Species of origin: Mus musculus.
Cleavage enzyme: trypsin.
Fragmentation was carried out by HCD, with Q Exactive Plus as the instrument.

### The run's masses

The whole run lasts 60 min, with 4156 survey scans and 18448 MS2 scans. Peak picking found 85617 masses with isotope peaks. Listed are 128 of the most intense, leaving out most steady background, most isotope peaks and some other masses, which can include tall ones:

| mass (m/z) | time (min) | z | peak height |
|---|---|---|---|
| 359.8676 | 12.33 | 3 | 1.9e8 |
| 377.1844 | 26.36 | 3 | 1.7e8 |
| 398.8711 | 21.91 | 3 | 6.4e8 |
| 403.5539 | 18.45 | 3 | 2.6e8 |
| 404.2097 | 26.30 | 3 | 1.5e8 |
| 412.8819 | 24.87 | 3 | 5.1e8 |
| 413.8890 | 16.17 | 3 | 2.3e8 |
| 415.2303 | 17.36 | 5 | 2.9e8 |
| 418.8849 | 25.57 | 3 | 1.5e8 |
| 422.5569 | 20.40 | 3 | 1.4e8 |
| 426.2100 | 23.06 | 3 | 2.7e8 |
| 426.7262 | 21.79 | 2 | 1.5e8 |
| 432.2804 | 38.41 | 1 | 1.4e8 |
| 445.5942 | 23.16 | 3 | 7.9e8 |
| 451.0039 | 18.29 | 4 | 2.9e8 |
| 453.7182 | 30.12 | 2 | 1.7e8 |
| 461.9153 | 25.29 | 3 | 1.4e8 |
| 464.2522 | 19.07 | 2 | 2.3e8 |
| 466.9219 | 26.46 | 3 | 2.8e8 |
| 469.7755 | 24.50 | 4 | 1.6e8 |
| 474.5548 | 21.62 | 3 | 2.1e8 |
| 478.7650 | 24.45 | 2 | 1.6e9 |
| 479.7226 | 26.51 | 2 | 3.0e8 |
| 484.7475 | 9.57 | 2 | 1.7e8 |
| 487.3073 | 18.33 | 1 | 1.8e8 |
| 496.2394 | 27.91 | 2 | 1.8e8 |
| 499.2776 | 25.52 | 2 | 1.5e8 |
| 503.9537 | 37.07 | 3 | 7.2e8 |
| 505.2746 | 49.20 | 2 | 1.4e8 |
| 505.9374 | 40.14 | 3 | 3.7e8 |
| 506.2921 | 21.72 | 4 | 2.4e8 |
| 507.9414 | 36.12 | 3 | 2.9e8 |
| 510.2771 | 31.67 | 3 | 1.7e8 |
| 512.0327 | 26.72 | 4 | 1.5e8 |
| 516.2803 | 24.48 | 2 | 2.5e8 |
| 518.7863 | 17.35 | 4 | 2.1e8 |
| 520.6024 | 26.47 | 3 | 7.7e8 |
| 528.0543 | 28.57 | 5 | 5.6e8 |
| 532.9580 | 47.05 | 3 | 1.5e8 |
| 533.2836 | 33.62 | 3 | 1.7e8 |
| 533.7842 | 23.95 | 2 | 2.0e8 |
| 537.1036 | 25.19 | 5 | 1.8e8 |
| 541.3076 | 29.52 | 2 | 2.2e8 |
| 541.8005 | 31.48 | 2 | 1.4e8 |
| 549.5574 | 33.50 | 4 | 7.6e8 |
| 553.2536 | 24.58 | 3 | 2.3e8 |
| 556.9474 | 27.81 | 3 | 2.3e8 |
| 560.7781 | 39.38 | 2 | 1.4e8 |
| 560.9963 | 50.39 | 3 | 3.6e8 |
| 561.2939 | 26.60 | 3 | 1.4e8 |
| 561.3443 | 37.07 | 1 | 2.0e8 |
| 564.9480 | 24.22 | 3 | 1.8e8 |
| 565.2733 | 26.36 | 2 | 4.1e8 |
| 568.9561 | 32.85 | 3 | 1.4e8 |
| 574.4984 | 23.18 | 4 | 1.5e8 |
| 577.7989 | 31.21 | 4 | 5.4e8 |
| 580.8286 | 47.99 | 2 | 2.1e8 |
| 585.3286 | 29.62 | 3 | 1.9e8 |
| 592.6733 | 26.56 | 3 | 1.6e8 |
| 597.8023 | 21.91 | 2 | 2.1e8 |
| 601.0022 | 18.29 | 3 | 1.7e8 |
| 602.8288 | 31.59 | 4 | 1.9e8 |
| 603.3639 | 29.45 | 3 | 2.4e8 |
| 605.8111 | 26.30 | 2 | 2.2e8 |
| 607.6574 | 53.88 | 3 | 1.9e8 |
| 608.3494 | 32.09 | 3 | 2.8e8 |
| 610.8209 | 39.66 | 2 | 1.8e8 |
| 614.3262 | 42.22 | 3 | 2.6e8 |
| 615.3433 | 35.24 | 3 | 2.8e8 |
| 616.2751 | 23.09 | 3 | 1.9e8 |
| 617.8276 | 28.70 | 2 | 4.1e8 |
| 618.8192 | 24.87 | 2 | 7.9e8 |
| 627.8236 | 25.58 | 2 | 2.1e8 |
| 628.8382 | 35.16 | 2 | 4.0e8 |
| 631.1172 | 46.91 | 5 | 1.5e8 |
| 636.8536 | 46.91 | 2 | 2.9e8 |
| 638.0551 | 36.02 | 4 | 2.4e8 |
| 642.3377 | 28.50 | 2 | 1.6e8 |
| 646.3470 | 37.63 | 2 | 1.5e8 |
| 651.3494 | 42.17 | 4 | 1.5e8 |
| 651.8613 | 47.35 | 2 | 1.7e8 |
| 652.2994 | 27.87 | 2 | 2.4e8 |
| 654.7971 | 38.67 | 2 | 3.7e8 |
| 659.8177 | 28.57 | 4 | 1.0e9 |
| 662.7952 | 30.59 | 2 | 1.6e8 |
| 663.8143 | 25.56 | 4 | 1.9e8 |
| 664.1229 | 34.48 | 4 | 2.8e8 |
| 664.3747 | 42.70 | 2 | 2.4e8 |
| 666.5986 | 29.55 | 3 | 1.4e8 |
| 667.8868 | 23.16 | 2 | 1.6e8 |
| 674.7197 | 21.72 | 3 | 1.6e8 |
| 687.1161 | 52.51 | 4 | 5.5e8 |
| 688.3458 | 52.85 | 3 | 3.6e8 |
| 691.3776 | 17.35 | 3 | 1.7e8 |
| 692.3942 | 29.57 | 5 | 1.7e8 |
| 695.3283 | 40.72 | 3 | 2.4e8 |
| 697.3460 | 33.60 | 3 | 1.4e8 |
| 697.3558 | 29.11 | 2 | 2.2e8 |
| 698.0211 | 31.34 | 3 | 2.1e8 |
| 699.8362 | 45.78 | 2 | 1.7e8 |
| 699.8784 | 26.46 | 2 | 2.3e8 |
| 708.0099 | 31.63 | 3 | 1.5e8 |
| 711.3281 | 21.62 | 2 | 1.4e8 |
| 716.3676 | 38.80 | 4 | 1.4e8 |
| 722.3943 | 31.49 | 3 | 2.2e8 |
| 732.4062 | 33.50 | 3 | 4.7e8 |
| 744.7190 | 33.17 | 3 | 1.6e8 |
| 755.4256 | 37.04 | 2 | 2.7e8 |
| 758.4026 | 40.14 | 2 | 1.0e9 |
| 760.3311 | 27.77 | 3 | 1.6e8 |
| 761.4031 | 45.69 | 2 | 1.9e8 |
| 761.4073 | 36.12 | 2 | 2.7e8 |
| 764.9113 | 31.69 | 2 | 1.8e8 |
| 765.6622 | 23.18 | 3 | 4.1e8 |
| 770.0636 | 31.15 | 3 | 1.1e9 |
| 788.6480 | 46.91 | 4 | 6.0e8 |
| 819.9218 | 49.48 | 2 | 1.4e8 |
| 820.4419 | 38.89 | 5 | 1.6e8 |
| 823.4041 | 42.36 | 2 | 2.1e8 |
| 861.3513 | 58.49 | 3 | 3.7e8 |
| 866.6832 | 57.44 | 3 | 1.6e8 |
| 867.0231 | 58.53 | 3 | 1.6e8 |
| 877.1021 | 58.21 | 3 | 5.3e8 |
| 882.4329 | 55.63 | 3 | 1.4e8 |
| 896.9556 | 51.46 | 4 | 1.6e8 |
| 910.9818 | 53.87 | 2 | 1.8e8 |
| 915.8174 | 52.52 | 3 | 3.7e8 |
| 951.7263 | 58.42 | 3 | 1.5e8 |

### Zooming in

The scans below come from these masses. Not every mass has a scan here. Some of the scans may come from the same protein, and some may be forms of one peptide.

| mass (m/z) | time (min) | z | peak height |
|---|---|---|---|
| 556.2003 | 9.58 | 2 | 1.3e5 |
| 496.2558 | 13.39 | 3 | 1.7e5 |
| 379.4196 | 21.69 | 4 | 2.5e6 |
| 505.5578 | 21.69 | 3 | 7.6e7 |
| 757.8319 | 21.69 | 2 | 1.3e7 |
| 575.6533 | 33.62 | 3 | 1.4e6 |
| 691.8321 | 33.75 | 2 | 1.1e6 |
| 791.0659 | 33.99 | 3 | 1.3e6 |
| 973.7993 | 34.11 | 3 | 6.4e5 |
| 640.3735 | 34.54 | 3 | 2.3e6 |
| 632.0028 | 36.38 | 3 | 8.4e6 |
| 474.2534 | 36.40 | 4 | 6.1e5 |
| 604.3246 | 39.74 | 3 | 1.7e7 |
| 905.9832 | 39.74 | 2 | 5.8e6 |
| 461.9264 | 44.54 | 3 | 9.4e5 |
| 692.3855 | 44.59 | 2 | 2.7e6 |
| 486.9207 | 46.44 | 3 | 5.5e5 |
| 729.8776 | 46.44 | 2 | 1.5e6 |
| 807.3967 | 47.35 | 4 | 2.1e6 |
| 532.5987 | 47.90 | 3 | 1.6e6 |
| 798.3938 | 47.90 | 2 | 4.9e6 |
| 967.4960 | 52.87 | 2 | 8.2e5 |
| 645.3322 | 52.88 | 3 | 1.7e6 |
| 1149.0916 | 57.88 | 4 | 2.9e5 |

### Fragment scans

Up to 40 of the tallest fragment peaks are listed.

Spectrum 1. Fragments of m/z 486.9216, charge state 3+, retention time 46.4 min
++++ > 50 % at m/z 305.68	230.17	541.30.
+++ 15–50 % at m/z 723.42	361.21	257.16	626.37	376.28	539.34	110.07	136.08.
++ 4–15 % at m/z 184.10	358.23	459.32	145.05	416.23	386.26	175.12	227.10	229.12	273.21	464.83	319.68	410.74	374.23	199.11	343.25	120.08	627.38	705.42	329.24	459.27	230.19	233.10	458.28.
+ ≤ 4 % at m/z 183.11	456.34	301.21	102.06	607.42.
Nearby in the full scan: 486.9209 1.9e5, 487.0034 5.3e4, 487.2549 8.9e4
Interpretation: [+229.1629]-MPT[+79.9663]PPSYK[+229.1629]
Conf.: almost certain, 99%
From: Transketolase (Tkt, P40142)
Assignments: imm(Y) = 136.08, tag ion = 230.17, b1 = 361.21, y1 = 376.28, y5++ = 410.74, y2 = 539.34, b3-H3PO4 = 541.30, y3 = 626.37, y4-H2O = 705.42, y4 = 723.42

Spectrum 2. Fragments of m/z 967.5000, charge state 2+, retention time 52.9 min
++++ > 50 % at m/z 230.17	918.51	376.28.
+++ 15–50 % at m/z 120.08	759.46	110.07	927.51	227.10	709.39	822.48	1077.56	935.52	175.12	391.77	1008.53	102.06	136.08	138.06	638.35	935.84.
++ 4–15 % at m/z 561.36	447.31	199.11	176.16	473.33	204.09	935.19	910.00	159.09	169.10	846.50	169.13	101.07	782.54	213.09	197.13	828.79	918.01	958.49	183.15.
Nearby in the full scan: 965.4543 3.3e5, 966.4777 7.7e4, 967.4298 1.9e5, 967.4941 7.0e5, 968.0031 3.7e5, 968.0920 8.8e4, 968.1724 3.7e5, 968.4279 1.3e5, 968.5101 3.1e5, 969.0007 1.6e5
Interpretation: [+229.1629]-GFGFAIADS[+79.9663]PTGQK[+229.1629]
Conf.: almost certain, 99%
From: Membrane-associated guanylate kinase, WW and PDZ domain-containing protein 3 (Magi3, Q9EQJ9)
Assignments: imm(Q) = 101.07, imm(F) = 120.08, int. PT = 199.11, tag ion = 230.17, y1 = 376.28, y3 = 561.36, b4 = 638.35, b5 = 709.39, y5 = 759.46, b6 = 822.48, parent-H3PO4++ = 918.51, parent-H2O++ = 958.49, b8 = 1008.53, b9-H3PO4 = 1077.56

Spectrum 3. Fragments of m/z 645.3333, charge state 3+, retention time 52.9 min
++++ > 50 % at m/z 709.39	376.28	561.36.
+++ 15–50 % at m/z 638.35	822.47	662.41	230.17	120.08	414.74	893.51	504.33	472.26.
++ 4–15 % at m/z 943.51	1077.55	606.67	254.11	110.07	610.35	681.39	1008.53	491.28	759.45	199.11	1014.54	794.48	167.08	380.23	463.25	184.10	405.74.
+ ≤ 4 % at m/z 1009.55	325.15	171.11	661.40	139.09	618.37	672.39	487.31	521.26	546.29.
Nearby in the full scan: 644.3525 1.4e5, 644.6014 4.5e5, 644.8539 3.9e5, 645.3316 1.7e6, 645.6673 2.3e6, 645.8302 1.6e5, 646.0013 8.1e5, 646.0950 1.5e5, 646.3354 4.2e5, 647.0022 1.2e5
Same neutral mass as scan 2, in a different charge state and at about the same time. Shared peaks include that scan's b4, b5, b6, b8, y1, y3 and y5.
Interpretation: [+229.1629]-GFGFAIADS[+79.9663]PTGQK[+229.1629]
Conf.: almost certain, 99%
From: Membrane-associated guanylate kinase, WW and PDZ domain-containing protein 3 (Magi3, Q9EQJ9)
Assignments: imm(F) = 120.08, int. PT-CO = 171.11, int. PT = 199.11, tag ion = 230.17, y1 = 376.28, y5++ = 380.23, y6-H3PO4++ = 414.74, y7-H3PO4++ = 472.26, y2-NH3 = 487.31, b3 = 491.28, y2 = 504.33, y3 = 561.36, a4 = 610.35, b4 = 638.35, y4 = 662.41, a5 = 681.39, b5 = 709.39, y5 = 759.45, a6 = 794.48, b6 = 822.47, b7 = 893.51, y7-H3PO4 = 943.51, b8 = 1008.53, y8-H3PO4 = 1014.54, b9-H3PO4 = 1077.55

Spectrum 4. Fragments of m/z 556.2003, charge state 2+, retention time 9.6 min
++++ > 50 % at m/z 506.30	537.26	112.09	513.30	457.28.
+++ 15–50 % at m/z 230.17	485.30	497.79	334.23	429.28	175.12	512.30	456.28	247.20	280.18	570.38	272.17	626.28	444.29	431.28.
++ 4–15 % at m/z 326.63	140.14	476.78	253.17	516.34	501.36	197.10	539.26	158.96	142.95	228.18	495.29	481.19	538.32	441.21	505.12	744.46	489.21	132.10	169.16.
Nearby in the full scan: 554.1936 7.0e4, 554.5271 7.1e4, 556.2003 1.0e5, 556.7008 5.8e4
Interpretation: not identified

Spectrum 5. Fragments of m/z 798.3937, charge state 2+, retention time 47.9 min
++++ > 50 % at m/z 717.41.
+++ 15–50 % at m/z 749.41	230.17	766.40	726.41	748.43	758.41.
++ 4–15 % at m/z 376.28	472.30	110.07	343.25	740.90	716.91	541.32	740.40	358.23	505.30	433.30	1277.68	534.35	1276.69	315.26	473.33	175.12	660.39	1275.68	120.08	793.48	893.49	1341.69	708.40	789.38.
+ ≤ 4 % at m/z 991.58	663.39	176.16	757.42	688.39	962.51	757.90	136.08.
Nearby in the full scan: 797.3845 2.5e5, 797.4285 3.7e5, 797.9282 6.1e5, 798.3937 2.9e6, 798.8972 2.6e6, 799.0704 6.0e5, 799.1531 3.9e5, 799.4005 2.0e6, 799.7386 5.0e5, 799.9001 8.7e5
Interpretation: [+229.1629]-LES[+79.9663]FM[+15.9949]ETGK[+229.1629]
Conf.: almost certain, 99%
From: Interferon-inducible double-stranded RNA-dependent protein kinase activator A (Prkra, Q9WTX2)
Assignments: imm(F) = 120.08, tag ion = 230.17, a1 = 315.26, b1 = 343.25, y1 = 376.28, y2 = 433.30, b2 = 472.30, y3 = 534.35, b3-H3PO4 = 541.32, y4 = 663.39, b4-H3PO4 = 688.39, parent-H3PO4++ = 749.41, parent-CH4SO++ = 766.40, parent-H2O++ = 789.38, y6-CH4SO = 893.49

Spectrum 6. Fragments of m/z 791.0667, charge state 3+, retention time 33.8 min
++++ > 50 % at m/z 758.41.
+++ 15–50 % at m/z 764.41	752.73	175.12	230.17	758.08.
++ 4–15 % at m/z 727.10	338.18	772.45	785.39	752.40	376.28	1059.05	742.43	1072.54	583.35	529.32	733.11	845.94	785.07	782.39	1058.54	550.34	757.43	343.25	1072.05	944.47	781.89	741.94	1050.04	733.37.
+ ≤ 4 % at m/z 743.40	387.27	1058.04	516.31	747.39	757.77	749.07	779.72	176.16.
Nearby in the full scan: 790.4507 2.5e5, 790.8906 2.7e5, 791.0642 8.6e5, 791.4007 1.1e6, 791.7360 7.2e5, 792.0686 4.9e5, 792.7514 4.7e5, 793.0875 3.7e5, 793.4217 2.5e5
Interpretation: [+229.1629]-RNT[+79.9663]C[+57.0215]NSTEK[+229.1629]PEELVR
Conf.: about even, 50%
Next best: [+229.1629]-RNTC[+57.0215]NS[+79.9663]TEK[+229.1629]PEELVR (less likely, 25%); [+229.1629]-RNTC[+57.0215]NST[+79.9663]EK[+229.1629]PEELVR (less likely, 15%)
The site of the modification is ambiguous.
From: CapZ-interacting protein (Rcsd1, Q3UZA1)
Assignments, taking the likeliest candidate: y1 = 175.12, tag ion = 230.17, y3 = 387.27, y4 = 516.31, y7++ = 550.34, b3-H3PO4 = 583.35, parent-H3PO4+++ = 758.41, parent-H2O+++ = 785.07, parent-NH3+++ = 785.39, y12++ = 845.94, b6-H3PO4 = 944.47, b14-H3PO4++ = 1050.04

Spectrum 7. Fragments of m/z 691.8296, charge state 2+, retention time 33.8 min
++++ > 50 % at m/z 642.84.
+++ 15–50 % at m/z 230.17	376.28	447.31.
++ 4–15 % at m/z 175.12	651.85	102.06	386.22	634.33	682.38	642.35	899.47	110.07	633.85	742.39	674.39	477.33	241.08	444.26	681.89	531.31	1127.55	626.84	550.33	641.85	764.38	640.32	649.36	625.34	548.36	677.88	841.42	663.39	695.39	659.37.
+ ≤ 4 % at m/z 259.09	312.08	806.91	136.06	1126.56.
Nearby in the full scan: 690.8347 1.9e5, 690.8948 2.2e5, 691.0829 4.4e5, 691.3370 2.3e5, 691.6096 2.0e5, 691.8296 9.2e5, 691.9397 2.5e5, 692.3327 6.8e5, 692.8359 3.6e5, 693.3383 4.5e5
Interpretation: [+229.1629]-VDSEGIS[+79.9663]PNR
Conf.: highly likely, 90%
From: Peroxisomal multifunctional enzyme type 2 (Hsd17b4, P51660)
Assignments: imm(E) = 102.06, y1 = 175.12, tag ion = 230.17, y3 = 386.22, b2 = 444.26, y6-H3PO4 = 625.34, parent-H3PO4++ = 642.84, y8-H3PO4 = 841.42, b7-H3PO4 = 899.47

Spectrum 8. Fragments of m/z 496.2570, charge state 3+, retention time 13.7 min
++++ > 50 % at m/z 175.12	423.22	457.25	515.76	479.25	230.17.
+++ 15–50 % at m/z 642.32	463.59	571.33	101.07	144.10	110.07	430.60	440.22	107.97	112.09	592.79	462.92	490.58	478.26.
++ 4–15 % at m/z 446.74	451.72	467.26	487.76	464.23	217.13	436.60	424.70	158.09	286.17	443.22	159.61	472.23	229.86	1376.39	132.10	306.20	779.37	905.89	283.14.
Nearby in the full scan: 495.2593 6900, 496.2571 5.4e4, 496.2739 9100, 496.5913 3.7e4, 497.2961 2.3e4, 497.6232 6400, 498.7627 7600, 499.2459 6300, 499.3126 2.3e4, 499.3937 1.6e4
Interpretation: [+229.1629]-RTENDGQPGQR
Conf.: almost certain, 99%
From: Serine/threonine-protein kinase RIO2 (Riok2, Q9CQS5)
Assignments: imm(Q) = 101.07, imm(R-NH3) = 112.09, y1-NH3 = 158.09, y1 = 175.12, tag ion = 230.17, int. GQP = 283.14, b5++ = 423.22, y4-NH3 = 440.22, b6-NH3++ = 443.22, b6++ = 451.72, y4 = 457.25, parent-NH3+++ = 490.58, b7++ = 515.76, b9++ = 592.79, y6 = 642.32

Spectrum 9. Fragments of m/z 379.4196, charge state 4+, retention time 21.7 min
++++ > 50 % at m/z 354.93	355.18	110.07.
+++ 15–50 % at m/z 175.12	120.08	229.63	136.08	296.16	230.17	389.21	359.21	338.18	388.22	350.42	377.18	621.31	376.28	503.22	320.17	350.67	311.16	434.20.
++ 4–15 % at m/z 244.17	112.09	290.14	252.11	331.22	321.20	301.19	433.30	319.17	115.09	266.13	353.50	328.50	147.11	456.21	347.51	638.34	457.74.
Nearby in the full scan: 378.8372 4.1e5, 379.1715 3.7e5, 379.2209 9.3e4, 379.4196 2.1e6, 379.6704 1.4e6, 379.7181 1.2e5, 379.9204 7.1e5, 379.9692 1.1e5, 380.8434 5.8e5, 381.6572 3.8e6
Interpretation: [+229.1629]-EFDRHS[+79.9663]GSDR
Conf.: almost certain, 98%
From: SERPINE1 mRNA-binding protein 1 (Serbp1, Q9CY58)
Assignments: imm(H) = 110.07, imm(R-NH3) = 112.09, imm(F) = 120.08, y1 = 175.12, tag ion = 230.17, y5-H3PO4++ = 252.11, y2 = 290.14, a1 = 331.22, parent-H3PO4++++ = 354.93, parent-H3PO4++++ 13C = 355.18, b1 = 359.21, y3 = 377.18, b4++ = 389.21, y4 = 434.20, y8-H3PO4++ = 456.21, b5++ = 457.74, y5-H3PO4 = 503.22, b3 = 621.31

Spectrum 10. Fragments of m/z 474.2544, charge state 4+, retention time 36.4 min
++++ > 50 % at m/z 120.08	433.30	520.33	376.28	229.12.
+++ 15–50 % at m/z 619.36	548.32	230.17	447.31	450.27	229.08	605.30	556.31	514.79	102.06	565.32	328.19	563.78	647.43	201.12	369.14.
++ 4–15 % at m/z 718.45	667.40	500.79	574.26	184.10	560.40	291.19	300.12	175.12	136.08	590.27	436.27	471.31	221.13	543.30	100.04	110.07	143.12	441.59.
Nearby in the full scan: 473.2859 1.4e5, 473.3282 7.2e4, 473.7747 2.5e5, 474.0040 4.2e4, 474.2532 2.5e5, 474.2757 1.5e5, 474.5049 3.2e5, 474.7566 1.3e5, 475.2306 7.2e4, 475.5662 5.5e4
Interpretation: [+229.1629]-ENS[+79.9663]K[+229.1629]ETFSGK[+229.1629]
Conf.: almost certain, 99%
From: Zinc finger MYM-type protein 4 (Zmym4, A2A791)
Assignments: imm(E) = 102.06, imm(F) = 120.08, tag ion = 230.17, y1 = 376.28, y2 = 433.30, b4-H3PO4++ = 450.27, b5-H3PO4++ = 514.79, y3 = 520.33, b5++ = 563.78, b6-H3PO4++ = 565.32, b6-H2O++ = 605.30, y7-NH3++ = 619.36, y4 = 667.40

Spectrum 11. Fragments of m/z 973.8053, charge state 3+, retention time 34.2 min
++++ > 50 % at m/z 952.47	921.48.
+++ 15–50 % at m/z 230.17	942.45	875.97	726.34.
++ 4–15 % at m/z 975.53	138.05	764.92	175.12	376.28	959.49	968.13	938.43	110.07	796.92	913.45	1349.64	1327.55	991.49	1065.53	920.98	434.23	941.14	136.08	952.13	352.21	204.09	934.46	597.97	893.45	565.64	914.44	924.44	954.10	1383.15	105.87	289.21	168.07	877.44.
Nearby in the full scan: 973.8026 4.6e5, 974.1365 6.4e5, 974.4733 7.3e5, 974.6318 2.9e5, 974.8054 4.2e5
Interpretation: [+229.1629]-SM[+15.9949]TQLQGK[+229.1629]EDC[+57.0215]TQPDYEATSR
Conf.: highly likely, 90%
From: Hydroxyproline dehydrogenase (Prodh2, Q8VCZ9)
Assignments: imm(Y) = 136.08, y1 = 175.12, tag ion = 230.17, a1 = 289.21, y4 = 434.23, y6 = 726.34, b10++ = 796.92, y8 = 938.43, parent-CH4SO+++ = 952.47, parent-NH3+++ = 968.13, y11 = 1327.55

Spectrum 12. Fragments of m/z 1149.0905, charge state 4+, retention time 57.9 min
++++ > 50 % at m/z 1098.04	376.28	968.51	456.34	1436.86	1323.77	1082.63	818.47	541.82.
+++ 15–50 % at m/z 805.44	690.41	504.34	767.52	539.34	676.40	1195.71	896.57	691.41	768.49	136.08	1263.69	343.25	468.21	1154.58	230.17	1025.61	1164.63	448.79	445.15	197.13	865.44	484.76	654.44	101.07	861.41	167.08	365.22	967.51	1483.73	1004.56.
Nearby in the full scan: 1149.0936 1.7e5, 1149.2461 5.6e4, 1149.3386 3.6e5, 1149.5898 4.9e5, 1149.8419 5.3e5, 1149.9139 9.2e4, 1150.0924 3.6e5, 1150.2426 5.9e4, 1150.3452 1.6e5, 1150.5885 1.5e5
Interpretation: [+229.1629]-IIPTLEEGLQLPS[+79.9663]PTATSQLPLESDAVEC[+57.0215]LNYQHYK[+229.1629]
Conf.: about even, 55%
Next best: [+229.1629]-IIPTLEEGLQLPSPTATS[+79.9663]QLPLESDAVEC[+57.0215]LNYQHYK[+229.1629] (less likely, 15%); [+229.1629]-IIPTLEEGLQLPSPT[+79.9663]ATSQLPLESDAVEC[+57.0215]LNYQHYK[+229.1629] (less likely, 5%); [+229.1629]-IIPTLEEGLQLPSPTAT[+79.9663]SQLPLESDAVEC[+57.0215]LNYQHYK[+229.1629] (less likely, 5%)
The site of the modification is ambiguous.
From: Heterogeneous nuclear ribonucleoprotein K (Hnrnpk, P61979)
Assignments, taking the likeliest candidate: imm(Q) = 101.07, imm(Y) = 136.08, tag ion = 230.17, b1 = 343.25, y1 = 376.28, b2 = 456.34, y2 = 539.34, b4 = 654.44, y3 = 676.40, b5 = 767.52, b6 = 896.57, y5 = 967.51, b7 = 1025.61, b8 = 1082.63, y16++ = 1098.04, y17++ = 1154.58, b9 = 1195.71, b10 = 1323.77, b11 = 1436.86, y9 = 1483.73

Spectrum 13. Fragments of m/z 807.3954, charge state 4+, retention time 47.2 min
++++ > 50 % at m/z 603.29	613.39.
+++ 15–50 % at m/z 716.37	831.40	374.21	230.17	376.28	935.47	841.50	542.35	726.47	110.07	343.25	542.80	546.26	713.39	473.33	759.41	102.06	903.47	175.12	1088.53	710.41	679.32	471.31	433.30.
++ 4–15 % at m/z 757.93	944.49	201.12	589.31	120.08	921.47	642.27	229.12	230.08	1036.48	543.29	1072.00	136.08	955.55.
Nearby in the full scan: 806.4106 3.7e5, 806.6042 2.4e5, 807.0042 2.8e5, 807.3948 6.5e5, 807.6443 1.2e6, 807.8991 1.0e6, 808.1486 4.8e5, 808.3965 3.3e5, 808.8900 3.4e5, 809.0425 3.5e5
Interpretation: [+229.1629]-LQAALDNEAGGRPAM[+15.9949]EPGN[+0.9840]GSLDLGGDAAGR
Conf.: highly likely, 90%
Next best: [+229.1629]-LQAALDNEAGGRP[+15.9949]AMEPGN[+0.9840]GSLDLGGDAAGR (less likely, 5%)
The site of the modification is ambiguous.
From: Heterogeneous nuclear ribonucleoprotein U (Hnrnpu, Q8VEK3)
Assignments, taking the likeliest candidate: imm(E) = 102.06, y1 = 175.12, int. SL = 201.12, int. LD = 229.12, int. DN = 230.08, tag ion = 230.17, b1 = 343.25, y4 = 374.21, b2 = 471.31, b3 = 542.35, y6 = 546.26, y7 = 603.29, b4 = 613.39, y15++ = 679.32, b12++ = 713.39, y8 = 716.37, b5 = 726.47, y9 = 831.40, b6 = 841.50, b16++ = 935.47, y10 = 944.49, b7 = 955.55, y22++ = 1036.48, y23++ = 1072.00, y12 = 1088.53

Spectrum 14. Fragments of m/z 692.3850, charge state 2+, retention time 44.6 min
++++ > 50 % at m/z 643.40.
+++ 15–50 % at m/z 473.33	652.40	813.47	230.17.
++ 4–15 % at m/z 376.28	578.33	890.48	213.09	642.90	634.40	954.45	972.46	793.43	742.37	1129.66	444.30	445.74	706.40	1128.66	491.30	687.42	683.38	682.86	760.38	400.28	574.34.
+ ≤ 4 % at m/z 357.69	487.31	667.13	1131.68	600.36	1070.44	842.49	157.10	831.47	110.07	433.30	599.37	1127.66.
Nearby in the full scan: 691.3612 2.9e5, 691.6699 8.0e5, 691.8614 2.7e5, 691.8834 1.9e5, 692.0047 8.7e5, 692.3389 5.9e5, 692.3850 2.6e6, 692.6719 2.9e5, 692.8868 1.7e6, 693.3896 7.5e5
Interpretation: [+229.1629]-GLSSLGS[+79.9663]PK[+229.1629]
Conf.: almost certain, 99%
From: Surfeit locus protein 6 (Surf6, P70279)
Assignments: tag ion = 230.17, y1 = 376.28, b2 = 400.28, y2 = 473.33, b3 = 487.31, b4 = 574.34, y4-H3PO4 = 599.37, parent-H3PO4++ = 643.40, parent-H2O++ = 683.38, b5 = 687.42, b7-H3PO4 = 813.47

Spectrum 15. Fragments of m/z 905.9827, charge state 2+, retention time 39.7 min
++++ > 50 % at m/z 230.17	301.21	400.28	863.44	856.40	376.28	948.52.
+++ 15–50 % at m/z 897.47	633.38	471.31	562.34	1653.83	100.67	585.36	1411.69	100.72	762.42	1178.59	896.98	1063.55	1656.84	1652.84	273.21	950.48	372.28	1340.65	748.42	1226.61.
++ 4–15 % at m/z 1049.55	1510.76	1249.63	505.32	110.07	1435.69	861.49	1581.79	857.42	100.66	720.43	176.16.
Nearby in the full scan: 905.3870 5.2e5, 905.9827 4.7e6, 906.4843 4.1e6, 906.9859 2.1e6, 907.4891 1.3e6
Interpretation: [+229.1629]-AVANYDSVEAGEK[+229.1629]
Conf.: almost certain, 99%
From: Peroxisomal multifunctional enzyme type 2 (Hsd17b4, P51660)
Assignments: tag ion = 230.17, a1 = 273.21, b1 = 301.21, a2 = 372.28, y1 = 376.28, b2 = 400.28, b3 = 471.31, y2 = 505.32, y3 = 562.34, b4 = 585.36, y4 = 633.38, a5 = 720.43, b5 = 748.42, y5 = 762.42, y6 = 861.49, b6 = 863.44, parent-H2O++ = 896.98, parent-NH3++ = 897.47, y7 = 948.52, b7 = 950.48, b8 = 1049.55, y8 = 1063.55, b9 = 1178.59, y9 = 1226.61, b10 = 1249.63, y10 = 1340.65, y11 = 1411.69, b12 = 1435.69, y12 = 1510.76

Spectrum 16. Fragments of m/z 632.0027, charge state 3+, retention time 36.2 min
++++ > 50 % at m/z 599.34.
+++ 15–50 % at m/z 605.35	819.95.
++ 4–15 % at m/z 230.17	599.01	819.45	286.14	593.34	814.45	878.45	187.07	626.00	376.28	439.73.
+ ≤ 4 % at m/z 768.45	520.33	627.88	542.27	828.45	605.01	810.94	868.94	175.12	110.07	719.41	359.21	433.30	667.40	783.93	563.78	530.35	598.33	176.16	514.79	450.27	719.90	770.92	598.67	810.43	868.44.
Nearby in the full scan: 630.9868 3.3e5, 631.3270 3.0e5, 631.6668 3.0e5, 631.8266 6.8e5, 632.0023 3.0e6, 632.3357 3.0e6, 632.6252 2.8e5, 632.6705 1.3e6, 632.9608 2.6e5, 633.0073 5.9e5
Same neutral mass as scan 10, in a different charge state and at about the same time. Shared peaks include scan 10's b5++, y1, y2, y3 and y4.
Interpretation: [+229.1629]-ENS[+79.9663]K[+229.1629]ETFSGK[+229.1629]
Conf.: almost certain, 99%
From: Zinc finger MYM-type protein 4 (Zmym4, A2A791)
Assignments: tag ion = 230.17, b1 = 359.21, y1 = 376.28, y2 = 433.30, b4-H3PO4++ = 450.27, b5-H3PO4++ = 514.79, y3 = 520.33, b3-H3PO4 = 542.27, b5++ = 563.78, parent-H3PO4+++ = 599.34, parent-H2O+++ = 626.00, y7++ = 627.88, y4 = 667.40, y9-H3PO4++ = 719.41, y5 = 768.45

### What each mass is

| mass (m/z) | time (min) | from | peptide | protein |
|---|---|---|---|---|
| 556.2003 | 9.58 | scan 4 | unknown | - |
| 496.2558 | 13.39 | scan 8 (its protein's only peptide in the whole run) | [+229.1629]-RTENDGQPGQR | Riok2 (rests on one peptide) |
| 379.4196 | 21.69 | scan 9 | [+229.1629]-EFDRHS[+79.9663]GSDR | Serbp1 |
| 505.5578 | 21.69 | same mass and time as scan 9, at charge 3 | [+229.1629]-EFDRHS[+79.9663]GSDR | Serbp1 |
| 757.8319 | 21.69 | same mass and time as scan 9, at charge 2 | [+229.1629]-EFDRHS[+79.9663]GSDR | Serbp1 |
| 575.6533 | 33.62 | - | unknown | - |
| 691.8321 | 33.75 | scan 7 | [+229.1629]-VDSEGIS[+79.9663]PNR | Hsd17b4 |
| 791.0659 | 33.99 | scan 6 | [+229.1629]-RNT[+79.9663]C[+57.0215]NSTEK[+229.1629]PEELVR (site uncertain) | Rcsd1 |
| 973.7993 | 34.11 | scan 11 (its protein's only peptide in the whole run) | [+229.1629]-SM[+15.9949]TQLQGK[+229.1629]EDC[+57.0215]TQPDYEATSR | Prodh2 (rests on one peptide) |
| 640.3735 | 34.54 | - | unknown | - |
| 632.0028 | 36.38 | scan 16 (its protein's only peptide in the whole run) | [+229.1629]-ENS[+79.9663]K[+229.1629]ETFSGK[+229.1629] | Zmym4 (rests on one peptide) |
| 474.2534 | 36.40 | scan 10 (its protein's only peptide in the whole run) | [+229.1629]-ENS[+79.9663]K[+229.1629]ETFSGK[+229.1629] | Zmym4 (rests on one peptide) |
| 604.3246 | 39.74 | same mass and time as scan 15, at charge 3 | [+229.1629]-AVANYDSVEAGEK[+229.1629] | Hsd17b4 |
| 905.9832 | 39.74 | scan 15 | [+229.1629]-AVANYDSVEAGEK[+229.1629] | Hsd17b4 |
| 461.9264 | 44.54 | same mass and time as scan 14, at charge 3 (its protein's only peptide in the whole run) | [+229.1629]-GLSSLGS[+79.9663]PK[+229.1629] | Surf6 (rests on one peptide) |
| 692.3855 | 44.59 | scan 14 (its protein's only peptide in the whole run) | [+229.1629]-GLSSLGS[+79.9663]PK[+229.1629] | Surf6 (rests on one peptide) |
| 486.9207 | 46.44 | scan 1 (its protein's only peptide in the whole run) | [+229.1629]-MPT[+79.9663]PPSYK[+229.1629] | Tkt (rests on one peptide) |
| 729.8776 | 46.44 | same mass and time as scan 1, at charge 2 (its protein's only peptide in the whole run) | [+229.1629]-MPT[+79.9663]PPSYK[+229.1629] | Tkt (rests on one peptide) |
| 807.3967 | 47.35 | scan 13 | [+229.1629]-LQAALDNEAGGRPAM[+15.9949]EPGN[+0.9840]GSLDLGGDAAGR (site uncertain) | Hnrnpu |
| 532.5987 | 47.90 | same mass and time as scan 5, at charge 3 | [+229.1629]-LES[+79.9663]FM[+15.9949]ETGK[+229.1629] | Prkra |
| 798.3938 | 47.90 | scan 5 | [+229.1629]-LES[+79.9663]FM[+15.9949]ETGK[+229.1629] | Prkra |
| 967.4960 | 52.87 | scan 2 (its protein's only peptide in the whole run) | [+229.1629]-GFGFAIADS[+79.9663]PTGQK[+229.1629] | Magi3 (rests on one peptide) |
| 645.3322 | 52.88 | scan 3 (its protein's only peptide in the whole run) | [+229.1629]-GFGFAIADS[+79.9663]PTGQK[+229.1629] | Magi3 (rests on one peptide) |
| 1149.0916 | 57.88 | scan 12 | [+229.1629]-IIPTLEEGLQLPS[+79.9663]PTATSQLPLESDAVEC[+57.0215]LNYQHYK[+229.1629] (site uncertain) | Hnrnpk |

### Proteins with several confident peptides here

- Scans 7 and 15: 2 peptides of Peroxisomal multifunctional enzyme type 2 (Hsd17b4, P51660). These scans cover residues 69-81 and 302-311 of its 735 residues.